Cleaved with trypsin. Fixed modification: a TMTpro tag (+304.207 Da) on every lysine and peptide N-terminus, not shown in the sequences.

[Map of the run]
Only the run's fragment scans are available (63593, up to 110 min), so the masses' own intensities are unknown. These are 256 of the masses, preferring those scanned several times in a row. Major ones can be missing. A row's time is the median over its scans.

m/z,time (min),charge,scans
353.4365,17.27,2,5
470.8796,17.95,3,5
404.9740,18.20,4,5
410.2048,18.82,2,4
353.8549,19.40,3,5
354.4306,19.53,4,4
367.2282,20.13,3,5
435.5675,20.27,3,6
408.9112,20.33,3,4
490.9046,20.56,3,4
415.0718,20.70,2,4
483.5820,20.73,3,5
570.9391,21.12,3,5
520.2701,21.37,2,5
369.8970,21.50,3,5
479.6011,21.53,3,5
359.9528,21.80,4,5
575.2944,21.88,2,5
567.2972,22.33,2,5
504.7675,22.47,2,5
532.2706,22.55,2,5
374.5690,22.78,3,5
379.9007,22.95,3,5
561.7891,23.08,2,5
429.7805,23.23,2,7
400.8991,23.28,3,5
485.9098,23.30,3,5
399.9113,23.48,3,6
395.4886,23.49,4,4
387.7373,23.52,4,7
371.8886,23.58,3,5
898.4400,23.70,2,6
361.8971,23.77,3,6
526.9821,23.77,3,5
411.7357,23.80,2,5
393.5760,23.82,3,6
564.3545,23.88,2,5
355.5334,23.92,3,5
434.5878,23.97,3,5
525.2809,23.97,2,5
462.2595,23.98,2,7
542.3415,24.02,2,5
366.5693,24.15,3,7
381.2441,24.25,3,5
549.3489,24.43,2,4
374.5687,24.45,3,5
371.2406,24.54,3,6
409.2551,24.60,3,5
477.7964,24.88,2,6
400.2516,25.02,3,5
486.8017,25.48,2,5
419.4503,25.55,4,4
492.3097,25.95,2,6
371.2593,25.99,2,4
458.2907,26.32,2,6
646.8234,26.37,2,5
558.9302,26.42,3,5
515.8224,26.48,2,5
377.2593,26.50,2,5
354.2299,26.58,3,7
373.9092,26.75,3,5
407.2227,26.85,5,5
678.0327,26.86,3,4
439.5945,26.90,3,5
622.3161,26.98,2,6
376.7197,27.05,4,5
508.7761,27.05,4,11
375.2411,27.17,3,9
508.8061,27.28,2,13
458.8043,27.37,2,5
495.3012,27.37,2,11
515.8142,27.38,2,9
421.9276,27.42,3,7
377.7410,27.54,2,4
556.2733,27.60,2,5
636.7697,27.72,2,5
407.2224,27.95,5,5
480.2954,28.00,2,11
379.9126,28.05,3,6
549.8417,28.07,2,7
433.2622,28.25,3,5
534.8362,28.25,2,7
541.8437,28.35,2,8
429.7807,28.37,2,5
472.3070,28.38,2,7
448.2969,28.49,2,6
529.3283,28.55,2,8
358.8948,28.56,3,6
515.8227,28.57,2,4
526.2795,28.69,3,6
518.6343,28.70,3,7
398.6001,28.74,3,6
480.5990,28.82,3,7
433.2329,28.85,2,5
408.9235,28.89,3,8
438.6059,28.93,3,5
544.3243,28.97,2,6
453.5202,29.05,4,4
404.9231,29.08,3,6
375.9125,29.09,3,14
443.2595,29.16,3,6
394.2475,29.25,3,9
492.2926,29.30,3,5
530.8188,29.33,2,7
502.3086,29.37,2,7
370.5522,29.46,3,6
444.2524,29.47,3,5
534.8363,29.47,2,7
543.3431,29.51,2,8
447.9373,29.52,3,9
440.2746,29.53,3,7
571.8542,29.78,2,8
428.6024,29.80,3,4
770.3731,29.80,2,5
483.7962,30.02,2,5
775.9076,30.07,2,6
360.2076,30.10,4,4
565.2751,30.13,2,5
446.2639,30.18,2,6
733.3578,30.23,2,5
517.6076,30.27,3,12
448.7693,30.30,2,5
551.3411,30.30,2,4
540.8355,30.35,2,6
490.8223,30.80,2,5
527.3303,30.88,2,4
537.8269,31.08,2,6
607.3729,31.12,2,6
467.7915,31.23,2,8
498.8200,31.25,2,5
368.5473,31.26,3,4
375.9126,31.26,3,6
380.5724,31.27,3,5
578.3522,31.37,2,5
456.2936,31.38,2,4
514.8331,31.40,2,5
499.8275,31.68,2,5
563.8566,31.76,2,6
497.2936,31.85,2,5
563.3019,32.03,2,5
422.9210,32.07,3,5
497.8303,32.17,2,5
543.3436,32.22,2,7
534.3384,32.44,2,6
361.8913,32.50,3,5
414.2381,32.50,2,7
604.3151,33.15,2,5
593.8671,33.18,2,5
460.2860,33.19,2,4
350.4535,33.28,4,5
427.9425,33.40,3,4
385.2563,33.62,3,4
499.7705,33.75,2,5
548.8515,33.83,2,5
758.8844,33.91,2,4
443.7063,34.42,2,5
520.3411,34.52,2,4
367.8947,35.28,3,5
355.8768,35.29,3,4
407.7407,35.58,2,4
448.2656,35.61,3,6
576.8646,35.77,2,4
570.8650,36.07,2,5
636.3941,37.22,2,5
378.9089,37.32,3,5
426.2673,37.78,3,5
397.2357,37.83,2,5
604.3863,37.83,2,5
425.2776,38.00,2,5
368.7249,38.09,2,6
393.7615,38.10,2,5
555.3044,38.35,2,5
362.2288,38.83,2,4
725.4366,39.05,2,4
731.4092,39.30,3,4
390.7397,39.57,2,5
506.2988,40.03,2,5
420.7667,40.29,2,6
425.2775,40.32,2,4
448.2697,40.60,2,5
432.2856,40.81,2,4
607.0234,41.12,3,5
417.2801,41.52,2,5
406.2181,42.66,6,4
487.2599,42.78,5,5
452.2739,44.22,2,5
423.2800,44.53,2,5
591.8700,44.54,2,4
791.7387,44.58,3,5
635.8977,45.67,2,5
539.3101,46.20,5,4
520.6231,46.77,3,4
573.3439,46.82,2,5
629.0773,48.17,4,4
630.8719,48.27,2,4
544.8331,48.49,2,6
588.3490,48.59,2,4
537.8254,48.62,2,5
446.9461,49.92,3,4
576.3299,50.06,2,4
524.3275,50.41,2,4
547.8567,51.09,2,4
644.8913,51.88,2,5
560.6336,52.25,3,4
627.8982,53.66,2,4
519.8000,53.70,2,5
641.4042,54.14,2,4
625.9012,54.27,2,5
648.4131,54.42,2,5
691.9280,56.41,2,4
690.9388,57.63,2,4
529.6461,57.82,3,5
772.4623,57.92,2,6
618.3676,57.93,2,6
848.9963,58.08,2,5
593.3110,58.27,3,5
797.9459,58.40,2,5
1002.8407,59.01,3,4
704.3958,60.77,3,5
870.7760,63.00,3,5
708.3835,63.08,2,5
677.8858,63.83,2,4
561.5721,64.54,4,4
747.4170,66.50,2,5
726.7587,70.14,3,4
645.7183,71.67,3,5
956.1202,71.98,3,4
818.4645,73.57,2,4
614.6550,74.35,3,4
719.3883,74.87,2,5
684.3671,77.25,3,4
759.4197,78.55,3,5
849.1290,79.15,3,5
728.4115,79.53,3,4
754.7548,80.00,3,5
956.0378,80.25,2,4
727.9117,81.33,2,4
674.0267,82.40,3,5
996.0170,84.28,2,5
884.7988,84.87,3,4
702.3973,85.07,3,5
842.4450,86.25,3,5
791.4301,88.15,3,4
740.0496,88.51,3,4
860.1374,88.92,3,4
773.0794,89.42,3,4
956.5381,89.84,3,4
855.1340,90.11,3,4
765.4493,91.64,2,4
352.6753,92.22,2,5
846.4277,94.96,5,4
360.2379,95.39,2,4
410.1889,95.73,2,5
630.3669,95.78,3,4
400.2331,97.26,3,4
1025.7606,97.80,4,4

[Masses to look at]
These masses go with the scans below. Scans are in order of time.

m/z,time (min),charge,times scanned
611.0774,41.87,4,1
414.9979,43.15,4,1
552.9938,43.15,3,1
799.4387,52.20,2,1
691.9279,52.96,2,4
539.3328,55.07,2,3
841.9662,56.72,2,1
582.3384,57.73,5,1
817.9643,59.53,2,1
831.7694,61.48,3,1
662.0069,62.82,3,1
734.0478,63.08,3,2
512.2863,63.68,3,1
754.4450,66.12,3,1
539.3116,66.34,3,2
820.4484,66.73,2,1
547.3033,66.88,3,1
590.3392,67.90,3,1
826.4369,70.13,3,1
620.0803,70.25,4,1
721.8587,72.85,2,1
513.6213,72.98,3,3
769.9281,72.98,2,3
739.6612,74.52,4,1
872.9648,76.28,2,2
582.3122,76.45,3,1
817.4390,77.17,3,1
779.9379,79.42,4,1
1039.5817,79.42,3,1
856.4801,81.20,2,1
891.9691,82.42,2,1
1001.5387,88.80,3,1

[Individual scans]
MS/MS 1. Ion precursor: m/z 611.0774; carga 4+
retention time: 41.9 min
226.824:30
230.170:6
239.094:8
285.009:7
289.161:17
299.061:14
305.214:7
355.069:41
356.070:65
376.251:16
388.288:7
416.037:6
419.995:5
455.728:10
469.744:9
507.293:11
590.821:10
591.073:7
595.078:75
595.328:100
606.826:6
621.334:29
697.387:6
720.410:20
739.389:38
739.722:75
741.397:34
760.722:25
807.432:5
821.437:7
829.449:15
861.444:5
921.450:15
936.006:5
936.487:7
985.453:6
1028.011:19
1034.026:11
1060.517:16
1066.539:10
Best match: AMNVSEAKPM(ox)AP(ox)RENR
P(correct): 20%
Next best: AMNVSEAKP(ox)M(ox)APRENR (20%); something else (60%)
Peak assignments for the leading candidate: 289.161 y2; 861.444 y12^2; 376.251 b1; 507.293 b2; 621.334 b3; 720.410 b4; 807.432 b5; 936.487 b6; 985.453 y8-NH3; 829.449 y12-CH4SO^2; 595.078 p-CH4SO^4; 606.826 p-NH3^4; 305.214 cleaved tag; 595.328 p-CH4SO^4 isotope

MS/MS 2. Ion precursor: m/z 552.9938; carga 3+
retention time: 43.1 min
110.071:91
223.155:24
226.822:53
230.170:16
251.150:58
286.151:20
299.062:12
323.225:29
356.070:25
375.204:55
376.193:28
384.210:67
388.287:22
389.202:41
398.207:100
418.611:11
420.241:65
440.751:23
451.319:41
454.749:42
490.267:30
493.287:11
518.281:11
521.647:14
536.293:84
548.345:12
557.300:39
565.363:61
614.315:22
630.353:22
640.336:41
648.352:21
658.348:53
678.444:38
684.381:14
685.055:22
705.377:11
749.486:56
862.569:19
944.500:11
Best match: DHTHLALNK
P(correct): 99%
Peak assignments: 451.319 y1; 565.363 y2; 678.444 y3; 749.486 y4; 862.569 y5; 420.241 b1; 557.300 b2; 658.348 b3; 398.207 b4^2; 454.749 b5^2; 490.267 b6^2; 640.336 b3-H2O; 389.202 b4-H2O^2; 630.353 a3; 223.155 internal HL-CO; 251.150 internal HL; 110.071 immonium H

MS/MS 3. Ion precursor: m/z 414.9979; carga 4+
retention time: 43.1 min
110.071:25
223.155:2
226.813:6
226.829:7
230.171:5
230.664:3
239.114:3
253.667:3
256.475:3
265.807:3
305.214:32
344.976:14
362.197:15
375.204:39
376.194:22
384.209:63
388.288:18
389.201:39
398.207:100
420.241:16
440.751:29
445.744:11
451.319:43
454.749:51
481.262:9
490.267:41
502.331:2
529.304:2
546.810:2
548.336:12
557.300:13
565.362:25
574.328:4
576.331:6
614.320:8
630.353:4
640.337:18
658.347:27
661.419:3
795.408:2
Same neutral mass as scan 2, at another charge and at about the same time. Recurring here: that scan's b1, b2, b3, b4^2, b5^2, b6^2, y1 and y2.
Best match: DHTHLALNK
P(correct): 99%
Peak assignments: 451.319 y1; 565.362 y2; 420.241 b1; 557.300 b2; 658.347 b3; 795.408 b4; 398.207 b4^2; 265.807 b4^3; 454.749 b5^2; 490.267 b6^2; 546.810 b7^2; 548.336 y2-NH3; 661.419 y3-NH3; 640.337 b3-H2O; 389.201 b4-H2O^2; 445.744 b5-H2O^2; 481.262 b6-H2O^2; 529.304 a2; 630.353 a3; 239.114 internal HT; 110.071 immonium H; 305.214 cleaved tag

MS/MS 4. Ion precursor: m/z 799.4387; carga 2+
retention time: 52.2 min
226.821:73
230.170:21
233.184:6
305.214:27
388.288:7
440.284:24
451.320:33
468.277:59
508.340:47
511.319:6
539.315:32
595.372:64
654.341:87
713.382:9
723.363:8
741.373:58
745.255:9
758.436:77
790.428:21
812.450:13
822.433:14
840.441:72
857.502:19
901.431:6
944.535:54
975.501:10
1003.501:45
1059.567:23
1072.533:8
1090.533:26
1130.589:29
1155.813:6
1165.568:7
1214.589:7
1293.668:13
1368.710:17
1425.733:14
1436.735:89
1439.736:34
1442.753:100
Best match: YADSVYSGK
P(correct): 99%
Peak assignments: 451.320 y1; 508.340 y2; 595.372 y3; 758.436 y4; 857.502 y5; 944.535 y6; 1059.567 y7; 468.277 b1; 539.315 b2; 654.341 b3; 741.373 b4; 840.441 b5; 1003.501 b6; 1090.533 b7; 723.363 b4-H2O; 822.433 b5-H2O; 1072.533 b7-H2O; 440.284 a1; 511.319 a2; 713.382 a4; 812.450 a5; 790.428 p-H2O^2; 305.214 cleaved tag

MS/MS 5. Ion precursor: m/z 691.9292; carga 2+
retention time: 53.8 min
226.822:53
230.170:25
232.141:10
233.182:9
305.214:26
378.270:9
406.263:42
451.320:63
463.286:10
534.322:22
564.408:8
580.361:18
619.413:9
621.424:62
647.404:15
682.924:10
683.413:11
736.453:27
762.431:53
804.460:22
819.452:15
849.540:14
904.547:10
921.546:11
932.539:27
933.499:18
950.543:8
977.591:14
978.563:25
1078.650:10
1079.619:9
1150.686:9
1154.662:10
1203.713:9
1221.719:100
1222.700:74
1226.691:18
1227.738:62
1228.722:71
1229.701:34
Best match: TQIDGIK
P(correct): 99%
Peak assignments: 451.320 y1; 564.408 y2; 621.424 y3; 736.453 y4; 849.540 y5; 977.591 y6; 406.263 b1; 534.322 b2; 647.404 b3; 762.431 b4; 819.452 b5; 932.539 b6; 378.270 a1; 619.413 a3; 904.547 a6; 682.924 p-H2O^2; 683.413 p-NH3^2; 305.214 cleaved tag

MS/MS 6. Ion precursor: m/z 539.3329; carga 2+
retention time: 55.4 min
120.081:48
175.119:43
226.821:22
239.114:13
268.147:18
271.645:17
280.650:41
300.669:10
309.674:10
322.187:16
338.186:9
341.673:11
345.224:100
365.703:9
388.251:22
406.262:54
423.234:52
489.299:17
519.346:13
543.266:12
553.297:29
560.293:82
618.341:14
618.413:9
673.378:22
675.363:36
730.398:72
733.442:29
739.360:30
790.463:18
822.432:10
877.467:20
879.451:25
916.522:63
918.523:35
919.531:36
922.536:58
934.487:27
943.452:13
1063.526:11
Best match: TLVDGIR
P(correct): 98%
Peak assignments: 175.119 y1; 345.224 y3; 406.262 b1; 519.346 b2; 618.413 b3; 733.442 b4; 790.463 b5
Likely co-fragmented peptide: TM(ox)EGFGIHTFR (3+), giving 322.187 y2; 423.234 y3; 553.297 b2; 560.293 y4; 673.378 y5; 730.398 y6; 739.360 b4; 877.467 y7; 934.487 y8; 943.452 b6; 1063.526 y9

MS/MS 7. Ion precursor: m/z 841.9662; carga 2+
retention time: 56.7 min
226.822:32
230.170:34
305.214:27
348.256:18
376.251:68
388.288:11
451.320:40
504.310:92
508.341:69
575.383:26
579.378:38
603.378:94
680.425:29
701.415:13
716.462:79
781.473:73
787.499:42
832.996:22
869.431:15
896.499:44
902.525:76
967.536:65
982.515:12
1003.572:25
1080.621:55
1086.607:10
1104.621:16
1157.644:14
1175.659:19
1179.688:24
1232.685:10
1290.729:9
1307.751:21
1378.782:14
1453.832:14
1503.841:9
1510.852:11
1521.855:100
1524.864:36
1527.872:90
Best match: TGNYELSYK
P(correct): 90%
Peak assignments: 451.320 y1; 701.415 y3; 869.431 b5; 982.515 b6; 305.214 cleaved tag

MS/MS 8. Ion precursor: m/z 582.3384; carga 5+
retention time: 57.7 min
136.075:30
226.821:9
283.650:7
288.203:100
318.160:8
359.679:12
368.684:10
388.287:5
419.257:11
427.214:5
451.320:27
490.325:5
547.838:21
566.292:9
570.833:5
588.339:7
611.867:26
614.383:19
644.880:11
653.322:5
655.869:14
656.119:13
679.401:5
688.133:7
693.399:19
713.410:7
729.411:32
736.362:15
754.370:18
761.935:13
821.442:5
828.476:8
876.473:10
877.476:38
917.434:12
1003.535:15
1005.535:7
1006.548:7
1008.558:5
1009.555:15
Best match: KLEDQYPHLDKAPGDIR
P(correct): 99%
Peak assignments: 288.203 y2; 588.339 y8^2; 644.880 y9^2; 713.410 y10^2; 761.935 y11^2; 490.325 b3^2; 547.838 b4^2; 611.867 b5^2; 693.399 b6^2; 136.075 immonium Y
Likely co-fragmented peptide: NM(ox)STYVDYK (3+), giving 451.320 y1; 566.292 b2; 614.383 y2; 653.322 b3; 729.411 y3; 754.370 b4; 828.476 y4; 917.434 b5

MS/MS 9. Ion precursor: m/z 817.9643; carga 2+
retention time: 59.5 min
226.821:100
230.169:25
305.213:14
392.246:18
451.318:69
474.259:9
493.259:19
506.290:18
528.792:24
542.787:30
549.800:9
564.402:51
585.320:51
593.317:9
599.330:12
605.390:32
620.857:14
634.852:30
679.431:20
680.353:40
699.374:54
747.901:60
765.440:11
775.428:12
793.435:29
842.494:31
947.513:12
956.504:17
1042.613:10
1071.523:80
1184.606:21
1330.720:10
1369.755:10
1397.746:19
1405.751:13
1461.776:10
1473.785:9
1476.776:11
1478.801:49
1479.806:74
Best match: SNSSIYDIK
P(correct): 99%
Peak assignments: 451.318 y1; 564.402 y2; 679.431 y3; 842.494 y4; 1042.613 y6; 392.246 b1; 506.290 b2; 593.317 b3; 680.353 b4; 793.435 b5; 956.504 b6; 1071.523 b7; 1184.606 b8; 775.428 b5-H2O; 765.440 a5; 305.213 cleaved tag

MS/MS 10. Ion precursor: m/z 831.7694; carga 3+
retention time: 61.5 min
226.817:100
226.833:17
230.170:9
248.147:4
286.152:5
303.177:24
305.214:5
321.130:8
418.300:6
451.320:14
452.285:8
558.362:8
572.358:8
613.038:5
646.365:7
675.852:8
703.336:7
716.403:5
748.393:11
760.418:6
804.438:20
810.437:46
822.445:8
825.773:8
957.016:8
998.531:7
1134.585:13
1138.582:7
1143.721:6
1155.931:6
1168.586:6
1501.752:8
Best match: FYDKEGM(ox)PVVADVDQR
P(correct): 90%
Peak assignments: 303.177 y2; 703.336 y6; 998.531 y9; 452.285 b1; 646.365 b5^2; 748.393 b7^2; 286.152 y2-NH3; 1138.582 y11-CH4SO; 810.437 p-CH4SO^3; 825.773 p-H2O^3; 305.214 cleaved tag

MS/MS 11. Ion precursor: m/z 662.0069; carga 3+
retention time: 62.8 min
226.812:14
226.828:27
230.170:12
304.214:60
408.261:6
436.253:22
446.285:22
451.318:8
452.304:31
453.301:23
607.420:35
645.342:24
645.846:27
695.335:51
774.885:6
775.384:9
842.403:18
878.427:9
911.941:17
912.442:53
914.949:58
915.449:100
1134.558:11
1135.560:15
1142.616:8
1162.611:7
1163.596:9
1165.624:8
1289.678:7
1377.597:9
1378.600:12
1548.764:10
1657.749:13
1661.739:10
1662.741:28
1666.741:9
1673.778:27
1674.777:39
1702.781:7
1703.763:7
Best match: MSGDFFGSEDKR
P(correct): 90%
Peak assignments: 607.420 y2; 304.214 y2^2; 1142.616 y7; 1289.678 y8; 645.342 y8^2; 1548.764 y11; 774.885 y11^2; 436.253 b1; 695.335 b4; 842.403 b5; 1377.597 b10; 408.261 a1; 645.846 y8^2 isotope; 775.384 y11^2 isotope; 1378.600 b10 isotope

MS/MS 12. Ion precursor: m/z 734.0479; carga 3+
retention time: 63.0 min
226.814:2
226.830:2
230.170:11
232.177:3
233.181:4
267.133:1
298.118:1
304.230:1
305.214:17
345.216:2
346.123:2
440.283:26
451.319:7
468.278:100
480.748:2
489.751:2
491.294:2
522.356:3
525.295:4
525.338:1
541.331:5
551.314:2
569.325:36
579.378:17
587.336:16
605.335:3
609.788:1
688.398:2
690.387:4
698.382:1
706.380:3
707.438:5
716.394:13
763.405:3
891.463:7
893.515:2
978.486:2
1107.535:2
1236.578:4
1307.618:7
Best match: WNTGQSEEAWQGAK
P(correct): 99%
Peak assignments: 451.319 y1; 522.356 y2; 579.378 y3; 707.438 y4; 893.515 y5; 491.294 b1; 605.335 b2; 706.380 b3; 763.405 b4; 891.463 b5; 978.486 b6; 1107.535 b7; 1236.578 b8; 1307.618 b9; 346.123 internal SEE; 305.214 cleaved tag

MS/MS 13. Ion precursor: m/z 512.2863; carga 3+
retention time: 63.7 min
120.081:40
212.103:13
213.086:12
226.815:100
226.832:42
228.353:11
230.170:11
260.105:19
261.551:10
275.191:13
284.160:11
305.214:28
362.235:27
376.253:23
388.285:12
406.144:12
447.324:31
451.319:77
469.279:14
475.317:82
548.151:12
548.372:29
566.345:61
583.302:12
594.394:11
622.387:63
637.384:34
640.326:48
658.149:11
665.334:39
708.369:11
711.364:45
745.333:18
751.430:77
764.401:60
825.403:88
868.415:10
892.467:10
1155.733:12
Best match: GLFEM(ox)ADK
P(correct): 99%
Peak assignments: 451.319 y1; 566.345 y2; 637.384 y3; 362.235 b1; 475.317 b2; 622.387 b3; 751.430 b4; 447.324 a2; 594.394 a3; 120.081 immonium F; 305.214 cleaved tag

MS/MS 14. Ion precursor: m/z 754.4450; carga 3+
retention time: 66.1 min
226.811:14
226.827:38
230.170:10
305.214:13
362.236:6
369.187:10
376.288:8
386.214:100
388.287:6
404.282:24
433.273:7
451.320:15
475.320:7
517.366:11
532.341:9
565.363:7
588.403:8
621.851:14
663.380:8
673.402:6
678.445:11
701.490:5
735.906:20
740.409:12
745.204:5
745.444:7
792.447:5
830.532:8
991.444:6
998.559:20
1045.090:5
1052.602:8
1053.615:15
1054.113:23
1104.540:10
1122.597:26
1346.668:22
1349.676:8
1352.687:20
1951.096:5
Best match: GFKEGDVEIINK
P(correct): 99%
Peak assignments: 451.320 y1; 565.363 y2; 678.445 y3; 362.236 b1; 621.851 b6^2; 735.906 b8^2; 792.447 b9^2; 1053.615 b4-NH3; 305.214 cleaved tag

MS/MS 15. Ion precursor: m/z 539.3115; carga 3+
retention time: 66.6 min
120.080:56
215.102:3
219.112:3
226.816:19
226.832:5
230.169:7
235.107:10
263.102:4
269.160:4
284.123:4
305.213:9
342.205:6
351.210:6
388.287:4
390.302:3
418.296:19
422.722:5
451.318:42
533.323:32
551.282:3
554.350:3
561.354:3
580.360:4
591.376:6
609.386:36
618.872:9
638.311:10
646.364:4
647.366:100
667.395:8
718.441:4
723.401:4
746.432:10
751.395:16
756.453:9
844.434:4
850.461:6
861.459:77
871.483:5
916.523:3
Best match: MDSLVVSEK
P(correct): 99%
Peak assignments: 451.318 y1; 580.360 y2; 667.395 y3; 533.323 y7^2; 551.282 b2; 638.311 b3; 751.395 b4; 850.461 b5; 723.401 a4; 305.213 cleaved tag

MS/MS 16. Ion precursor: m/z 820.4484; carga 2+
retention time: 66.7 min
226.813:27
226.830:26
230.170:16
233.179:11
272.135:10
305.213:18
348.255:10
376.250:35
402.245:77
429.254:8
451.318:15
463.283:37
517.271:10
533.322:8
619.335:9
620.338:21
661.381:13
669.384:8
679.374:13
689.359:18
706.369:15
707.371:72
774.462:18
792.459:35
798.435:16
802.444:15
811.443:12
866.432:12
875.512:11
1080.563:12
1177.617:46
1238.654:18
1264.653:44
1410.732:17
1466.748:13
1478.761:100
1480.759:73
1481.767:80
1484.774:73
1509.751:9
Best match: ASPTLTFTDINR
P(correct): 99%
Peak assignments: 402.245 y3; 517.271 y4; 866.432 y7; 1080.563 y9; 1177.617 y10; 1264.653 y11; 376.250 b1; 463.283 b2; 661.381 b4; 774.462 b5; 875.512 b6; 1238.654 b9; 272.135 y2-NH3; 348.255 a1; 811.443 p-H2O^2; 305.213 cleaved tag

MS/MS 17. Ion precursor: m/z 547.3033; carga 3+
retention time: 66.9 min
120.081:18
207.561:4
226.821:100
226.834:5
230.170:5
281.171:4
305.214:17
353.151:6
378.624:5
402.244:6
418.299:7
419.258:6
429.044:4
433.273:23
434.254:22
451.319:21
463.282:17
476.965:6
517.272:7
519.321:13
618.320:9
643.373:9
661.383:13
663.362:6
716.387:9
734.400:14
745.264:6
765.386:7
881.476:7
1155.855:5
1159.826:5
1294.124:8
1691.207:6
Same neutral mass as scan 16, at another charge and at about the same time. Shared peaks include that scan's b2, b4, y3 and y4.
Best match: ASPTLTFTDINR
P(correct): 99%
Peak assignments: 402.244 y3; 517.272 y4; 618.320 y5; 765.386 y6; 463.282 b2; 661.383 b4; 643.373 b4-H2O; 120.081 immonium F; 305.214 cleaved tag

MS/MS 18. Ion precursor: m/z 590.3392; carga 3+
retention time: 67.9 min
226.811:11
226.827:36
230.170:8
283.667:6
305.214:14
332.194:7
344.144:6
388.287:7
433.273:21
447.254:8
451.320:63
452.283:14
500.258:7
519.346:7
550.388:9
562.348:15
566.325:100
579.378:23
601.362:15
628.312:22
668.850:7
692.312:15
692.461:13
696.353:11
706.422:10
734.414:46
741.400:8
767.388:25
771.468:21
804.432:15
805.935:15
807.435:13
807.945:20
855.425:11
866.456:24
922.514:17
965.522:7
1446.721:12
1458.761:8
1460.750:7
Best match: FNPAIN(deam)DLQK
P(correct): 98%
Peak assignments: 451.320 y1; 579.378 y2; 692.461 y3; 922.514 y5; 452.283 b1; 566.325 b2; 734.414 b4; 562.348 y2-NH3; 706.422 a4; 344.144 internal IN(deam)D; 305.214 cleaved tag

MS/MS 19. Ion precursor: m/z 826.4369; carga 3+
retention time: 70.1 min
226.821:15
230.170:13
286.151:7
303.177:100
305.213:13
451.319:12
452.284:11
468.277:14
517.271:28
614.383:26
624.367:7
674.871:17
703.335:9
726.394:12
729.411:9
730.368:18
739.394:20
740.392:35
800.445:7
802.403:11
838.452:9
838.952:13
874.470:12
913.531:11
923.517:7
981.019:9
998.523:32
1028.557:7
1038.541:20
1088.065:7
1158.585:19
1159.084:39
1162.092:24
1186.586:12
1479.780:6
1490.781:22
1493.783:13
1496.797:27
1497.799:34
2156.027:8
Against scan 10, the neutral mass is about 16.00 Da lighter. Recurring here: scan 10's b1, y2, y6 and y9. Moved by the same mass, divided by the ion's charge: that scan's b7^2 to 740.392.
Best match: FYDKEGMPVVADVDQR
P(correct): 99%
Peak assignments: 303.177 y2; 517.271 y4; 703.335 y6; 802.403 y7; 998.523 y9; 1186.586 y11; 874.470 y13^2; 452.284 b1; 730.368 b3; 674.871 b6^2; 1479.780 b7; 740.392 b7^2; 838.452 b9^2; 981.019 b12^2; 1088.065 b14^2; 286.151 y2-NH3; 305.213 cleaved tag; 838.952 b9^2 isotope

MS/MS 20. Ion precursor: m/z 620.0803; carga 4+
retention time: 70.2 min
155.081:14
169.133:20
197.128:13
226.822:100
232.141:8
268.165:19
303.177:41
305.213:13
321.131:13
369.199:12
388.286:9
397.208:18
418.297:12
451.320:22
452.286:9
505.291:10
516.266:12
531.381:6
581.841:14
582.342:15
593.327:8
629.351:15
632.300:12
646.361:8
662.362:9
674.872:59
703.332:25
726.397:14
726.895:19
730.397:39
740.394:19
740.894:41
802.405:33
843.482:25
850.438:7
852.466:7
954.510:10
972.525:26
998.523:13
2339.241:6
The same neutral mass as scan 19, in a different charge state and at about the same time. Recurring here: scan 19's b1, b6^2, b7^2, y2, y6, y7 and y9.
Best match: FYDKEGMPVVADVDQR
P(correct): 99%
Peak assignments: 303.177 y2; 632.300 y5; 703.332 y6; 802.405 y7; 998.523 y9; 452.286 b1; 581.841 b4^2; 646.361 b5^2; 674.872 b6^2; 740.394 b7^2; 305.213 cleaved tag; 582.342 b4^2 isotope

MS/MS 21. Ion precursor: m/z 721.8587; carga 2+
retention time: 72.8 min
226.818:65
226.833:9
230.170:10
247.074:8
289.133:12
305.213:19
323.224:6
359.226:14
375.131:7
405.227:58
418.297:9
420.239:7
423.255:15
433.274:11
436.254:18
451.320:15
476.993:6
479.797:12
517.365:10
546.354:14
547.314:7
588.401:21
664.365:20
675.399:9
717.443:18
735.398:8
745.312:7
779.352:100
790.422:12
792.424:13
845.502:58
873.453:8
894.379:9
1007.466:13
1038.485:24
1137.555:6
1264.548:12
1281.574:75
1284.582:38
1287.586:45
Best match: MLDAGMN(deam)VMR
P(correct): 99%
Peak assignments: 405.227 y3; 779.352 y7; 894.379 y8; 1007.466 y9; 436.254 b1; 664.365 b3; 735.398 b4; 792.424 b5; 1038.485 b7; 1137.555 b8; 289.133 y2-NH3; 375.131 internal DAGM; 305.213 cleaved tag

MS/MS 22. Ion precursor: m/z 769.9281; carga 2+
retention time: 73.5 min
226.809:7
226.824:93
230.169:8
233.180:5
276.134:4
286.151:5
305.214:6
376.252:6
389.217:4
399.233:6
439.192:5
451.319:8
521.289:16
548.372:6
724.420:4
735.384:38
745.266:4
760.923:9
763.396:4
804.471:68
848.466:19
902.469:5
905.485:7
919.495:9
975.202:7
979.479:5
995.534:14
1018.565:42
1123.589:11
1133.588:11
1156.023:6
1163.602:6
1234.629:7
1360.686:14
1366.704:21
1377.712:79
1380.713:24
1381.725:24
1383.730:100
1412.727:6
Best match: TDVDLFQLQR
P(correct): 99%
Peak assignments: 804.471 y6; 919.495 y7; 1018.565 y8; 1133.588 y9; 521.289 b2; 735.384 b4; 848.466 b5; 995.534 b6; 1123.589 b7; 286.151 y2-NH3; 399.233 y3-NH3; 902.469 y7-NH3; 760.923 p-H2O^2; 389.217 internal LFQ; 305.214 cleaved tag

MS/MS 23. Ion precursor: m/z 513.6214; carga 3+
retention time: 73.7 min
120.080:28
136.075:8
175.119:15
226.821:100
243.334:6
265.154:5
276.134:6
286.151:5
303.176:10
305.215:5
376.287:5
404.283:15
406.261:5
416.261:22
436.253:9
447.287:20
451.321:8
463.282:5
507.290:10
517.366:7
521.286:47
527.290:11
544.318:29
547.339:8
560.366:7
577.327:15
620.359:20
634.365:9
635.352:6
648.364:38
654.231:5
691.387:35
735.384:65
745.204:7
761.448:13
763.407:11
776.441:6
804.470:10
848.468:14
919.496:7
The same neutral mass as scan 22, at another charge and at about the same time. The peaks in common include that scan's b2, b4, b5, y6 and y7.
Best match: TDVDLFQLQR
P(correct): 99%
Peak assignments: 175.119 y1; 303.176 y2; 416.261 y3; 544.318 y4; 691.387 y5; 804.470 y6; 919.496 y7; 406.261 b1; 521.286 b2; 620.359 b3; 735.384 b4; 848.468 b5; 286.151 y2-NH3; 527.290 y4-NH3; 276.134 internal FQ; 120.080 immonium F; 305.215 cleaved tag

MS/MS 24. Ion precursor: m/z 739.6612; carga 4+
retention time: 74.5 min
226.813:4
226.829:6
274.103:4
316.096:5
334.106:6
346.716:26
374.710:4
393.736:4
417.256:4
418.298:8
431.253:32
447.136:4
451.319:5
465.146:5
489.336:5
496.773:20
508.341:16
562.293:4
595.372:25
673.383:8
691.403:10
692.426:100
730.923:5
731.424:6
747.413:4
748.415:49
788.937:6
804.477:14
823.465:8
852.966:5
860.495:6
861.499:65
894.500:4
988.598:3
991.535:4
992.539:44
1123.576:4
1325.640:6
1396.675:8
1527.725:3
Best match: TTPSIIAYTQDGETLVGQ(deam)PAKR
P(correct): 45%
Next best: something else (55%)
Peak assignments: 730.923 y11^2; 691.403 b4; 804.477 b5; 988.598 b7; 673.383 b4-H2O; 731.424 y11^2 isotope

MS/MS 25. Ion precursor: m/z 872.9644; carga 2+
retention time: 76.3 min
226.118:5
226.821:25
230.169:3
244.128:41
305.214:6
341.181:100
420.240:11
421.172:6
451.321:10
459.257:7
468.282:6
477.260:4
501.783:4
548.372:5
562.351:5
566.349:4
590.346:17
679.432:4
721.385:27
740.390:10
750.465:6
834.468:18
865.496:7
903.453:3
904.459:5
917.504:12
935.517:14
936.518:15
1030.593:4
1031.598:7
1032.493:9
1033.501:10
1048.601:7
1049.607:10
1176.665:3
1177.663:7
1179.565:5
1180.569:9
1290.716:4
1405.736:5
Best match: DGLMLTLQNNPPQ
P(correct): 99%
Peak assignments: 244.128 y2; 341.181 y3; 420.240 b1; 477.260 b2; 590.346 b3; 721.385 b4; 834.468 b5; 935.517 b6; 1048.601 b7; 1176.665 b8; 226.118 y2-H2O; 917.504 b6-H2O; 1030.593 b7-H2O; 562.351 a3; 305.214 cleaved tag; 936.518 b6 isotope

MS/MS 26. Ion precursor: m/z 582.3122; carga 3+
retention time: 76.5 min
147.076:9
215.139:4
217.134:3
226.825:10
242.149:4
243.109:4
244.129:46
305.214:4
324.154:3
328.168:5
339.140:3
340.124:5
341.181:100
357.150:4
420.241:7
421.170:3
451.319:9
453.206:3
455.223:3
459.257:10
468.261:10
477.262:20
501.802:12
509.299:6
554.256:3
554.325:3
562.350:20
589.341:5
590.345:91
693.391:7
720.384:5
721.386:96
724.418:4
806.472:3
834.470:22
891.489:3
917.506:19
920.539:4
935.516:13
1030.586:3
Same neutral mass as scan 25, at another charge and at about the same time. The peaks in common include that scan's b1, b2, b3, b4, b5, b6, y2 and y3.
Best match: DGLMLTLQNNPPQ
P(correct): 99%
Peak assignments: 147.076 y1; 244.129 y2; 341.181 y3; 455.223 y4; 420.241 b1; 477.262 b2; 590.345 b3; 721.386 b4; 834.470 b5; 935.516 b6; 324.154 y3-NH3; 917.506 b6-H2O; 1030.586 b7-H2O; 562.350 a3; 693.391 a4; 806.472 a5; 215.139 internal LT; 242.149 internal LQ; 243.109 internal QN; 357.150 internal QNN; 305.214 cleaved tag

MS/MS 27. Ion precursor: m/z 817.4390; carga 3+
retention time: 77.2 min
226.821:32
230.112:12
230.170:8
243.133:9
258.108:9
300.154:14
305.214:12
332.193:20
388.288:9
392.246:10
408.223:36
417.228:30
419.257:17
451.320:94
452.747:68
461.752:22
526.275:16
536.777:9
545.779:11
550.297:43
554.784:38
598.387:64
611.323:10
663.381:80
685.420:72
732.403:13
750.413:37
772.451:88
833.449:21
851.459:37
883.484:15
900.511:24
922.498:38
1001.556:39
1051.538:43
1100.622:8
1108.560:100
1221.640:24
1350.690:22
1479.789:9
Best match: NMISTAEGIEVTQSSFK
P(correct): 99%
Peak assignments: 451.320 y1; 598.387 y2; 685.420 y3; 772.451 y4; 900.511 y5; 1001.556 y6; 1100.622 y7; 419.257 b1; 550.297 b2; 663.381 b3; 750.413 b4; 851.459 b5; 922.498 b6; 1051.538 b7; 1108.560 b8; 1221.640 b9; 1350.690 b10; 883.484 y5-NH3; 732.403 b4-H2O; 833.449 b5-H2O; 230.112 internal TQ; 243.133 internal IE; 258.108 internal AEG; 300.154 internal EGI; 305.214 cleaved tag

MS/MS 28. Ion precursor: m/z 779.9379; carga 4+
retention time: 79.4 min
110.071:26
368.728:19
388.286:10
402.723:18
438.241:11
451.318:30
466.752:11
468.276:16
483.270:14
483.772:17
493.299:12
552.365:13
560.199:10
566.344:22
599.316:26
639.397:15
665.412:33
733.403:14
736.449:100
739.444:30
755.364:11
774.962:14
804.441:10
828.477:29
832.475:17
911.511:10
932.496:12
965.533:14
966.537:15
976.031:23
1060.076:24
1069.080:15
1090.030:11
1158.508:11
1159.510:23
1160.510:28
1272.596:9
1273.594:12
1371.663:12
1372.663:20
Best match: DALEAAGLKADSAEVSMIPSTK
P(correct): 99%
Peak assignments: 451.318 y1; 552.365 y2; 639.397 y3; 736.449 y4; 368.728 y4^2; 733.403 b4; 804.441 b5; 932.496 b7; 739.444 b9^2; 774.962 b10^2; 832.475 b11^2; 911.511 b13^2; 976.031 b14^2; 1069.080 b16^2; 1060.076 b16-H2O^2
Likely co-fragmented peptide: YMPESMDIVHYVDK (3+), giving 566.344 y2; 599.316 b2; 665.412 y3; 828.477 y4; 965.533 y5; 1158.508 b7

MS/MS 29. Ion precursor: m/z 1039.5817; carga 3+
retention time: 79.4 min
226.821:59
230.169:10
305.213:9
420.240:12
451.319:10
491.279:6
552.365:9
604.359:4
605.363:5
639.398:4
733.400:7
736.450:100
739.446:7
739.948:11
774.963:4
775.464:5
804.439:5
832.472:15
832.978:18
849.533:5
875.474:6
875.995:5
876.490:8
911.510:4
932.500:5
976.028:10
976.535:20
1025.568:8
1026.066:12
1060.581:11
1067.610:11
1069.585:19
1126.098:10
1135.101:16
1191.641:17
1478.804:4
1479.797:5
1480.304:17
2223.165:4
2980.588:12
Same neutral mass as scan 28, at another charge and at about the same time. Recurring here: scan 28's b10^2, b11^2, b13^2, b14^2, y1, y2, y3 and y4.
Best match: DALEAAGLKADSAEVSMIPSTK
P(correct): 99%
Peak assignments: 451.319 y1; 552.365 y2; 639.398 y3; 736.450 y4; 849.533 y5; 1067.610 y7; 420.240 b1; 491.279 b2; 604.359 b3; 733.400 b4; 804.439 b5; 875.474 b6; 932.500 b7; 739.446 b9^2; 774.963 b10^2; 832.472 b11^2; 875.995 b12^2; 911.510 b13^2; 976.028 b14^2; 1025.568 b15^2; 1060.581 b16-NH3^2; 1126.098 b17-NH3^2; 305.213 cleaved tag; 739.948 b9^2 isotope; 775.464 b10^2 isotope; 832.978 b11^2 isotope; 876.490 b12^2 isotope; 976.535 b14^2 isotope; 1026.066 b15^2 isotope

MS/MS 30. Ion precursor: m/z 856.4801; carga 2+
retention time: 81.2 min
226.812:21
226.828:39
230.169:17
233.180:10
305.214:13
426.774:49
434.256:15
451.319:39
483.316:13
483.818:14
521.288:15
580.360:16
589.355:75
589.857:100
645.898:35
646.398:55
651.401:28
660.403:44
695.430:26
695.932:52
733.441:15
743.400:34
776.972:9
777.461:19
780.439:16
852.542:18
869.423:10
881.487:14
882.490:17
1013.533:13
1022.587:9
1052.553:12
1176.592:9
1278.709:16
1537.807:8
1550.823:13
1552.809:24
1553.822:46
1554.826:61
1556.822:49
Best match: ESVLFGDSTLALR
P(correct): 90%
Peak assignments: 660.403 y6; 1278.709 y12; 434.256 b1; 521.288 b2; 733.441 b4; 1052.553 b7; 305.214 cleaved tag

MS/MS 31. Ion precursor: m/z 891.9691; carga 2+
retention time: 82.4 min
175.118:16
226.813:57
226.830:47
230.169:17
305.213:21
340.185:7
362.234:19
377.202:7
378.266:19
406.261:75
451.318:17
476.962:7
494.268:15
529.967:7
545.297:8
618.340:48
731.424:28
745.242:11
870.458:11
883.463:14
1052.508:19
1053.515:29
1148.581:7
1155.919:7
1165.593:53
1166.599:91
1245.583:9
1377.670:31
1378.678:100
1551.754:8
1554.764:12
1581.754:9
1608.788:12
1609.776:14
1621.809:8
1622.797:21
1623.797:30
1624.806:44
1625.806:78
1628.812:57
Best match: TPDLPNFAETFAR
P(correct): 90%
Peak assignments: 175.118 y1; 494.268 y4; 1052.508 y9; 1165.593 y10; 1377.670 y12; 406.261 b1; 618.340 b3; 731.424 b4; 1148.581 y10-NH3; 378.266 a1; 883.463 p-NH3^2; 305.213 cleaved tag

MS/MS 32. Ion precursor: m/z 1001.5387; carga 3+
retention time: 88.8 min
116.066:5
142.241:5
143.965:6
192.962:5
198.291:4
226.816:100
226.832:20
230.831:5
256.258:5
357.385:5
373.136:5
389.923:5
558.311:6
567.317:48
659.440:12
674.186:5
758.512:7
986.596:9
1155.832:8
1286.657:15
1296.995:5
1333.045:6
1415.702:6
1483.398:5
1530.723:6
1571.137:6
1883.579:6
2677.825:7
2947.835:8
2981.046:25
Best match: LLQVGGNM(ox)LLLDEPTNDLDIETLR
P(correct): 90%
Peak assignments: 1286.657 y11; 1415.702 y12; 1530.723 y13; 659.440 b3; 758.512 b4; 986.596 b7

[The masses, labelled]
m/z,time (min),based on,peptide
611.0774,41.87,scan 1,AMNVSEAKPM(ox)AP(ox)RENR (only a guess)
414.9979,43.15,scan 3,DHTHLALNK
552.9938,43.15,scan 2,DHTHLALNK
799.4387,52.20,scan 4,YADSVYSGK
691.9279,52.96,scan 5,TQIDGIK
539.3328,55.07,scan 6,TLVDGIR
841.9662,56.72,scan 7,TGNYELSYK
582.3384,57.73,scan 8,KLEDQYPHLDKAPGDIR
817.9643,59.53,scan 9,SNSSIYDIK
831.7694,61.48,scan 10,FYDKEGM(ox)PVVADVDQR
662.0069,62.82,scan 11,MSGDFFGSEDKR
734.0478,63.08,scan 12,WNTGQSEEAWQGAK
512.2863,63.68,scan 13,GLFEM(ox)ADK
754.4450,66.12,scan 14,GFKEGDVEIINK
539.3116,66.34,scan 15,MDSLVVSEK
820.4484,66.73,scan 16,ASPTLTFTDINR
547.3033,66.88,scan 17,ASPTLTFTDINR
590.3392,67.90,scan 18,FNPAIN(deam)DLQK
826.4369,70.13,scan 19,FYDKEGMPVVADVDQR
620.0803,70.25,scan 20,FYDKEGMPVVADVDQR
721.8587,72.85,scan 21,MLDAGMN(deam)VMR
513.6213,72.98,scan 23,TDVDLFQLQR
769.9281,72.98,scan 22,TDVDLFQLQR
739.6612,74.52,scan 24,TTPSIIAYTQDGETLVGQ(deam)PAKR (only a guess)
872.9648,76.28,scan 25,DGLMLTLQNNPPQ
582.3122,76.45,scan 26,DGLMLTLQNNPPQ
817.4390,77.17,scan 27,NMISTAEGIEVTQSSFK
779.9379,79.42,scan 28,DALEAAGLKADSAEVSMIPSTK
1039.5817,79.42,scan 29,DALEAAGLKADSAEVSMIPSTK
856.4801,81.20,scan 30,ESVLFGDSTLALR
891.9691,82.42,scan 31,TPDLPNFAETFAR
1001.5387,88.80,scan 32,LLQVGGNM(ox)LLLDEPTNDLDIETLR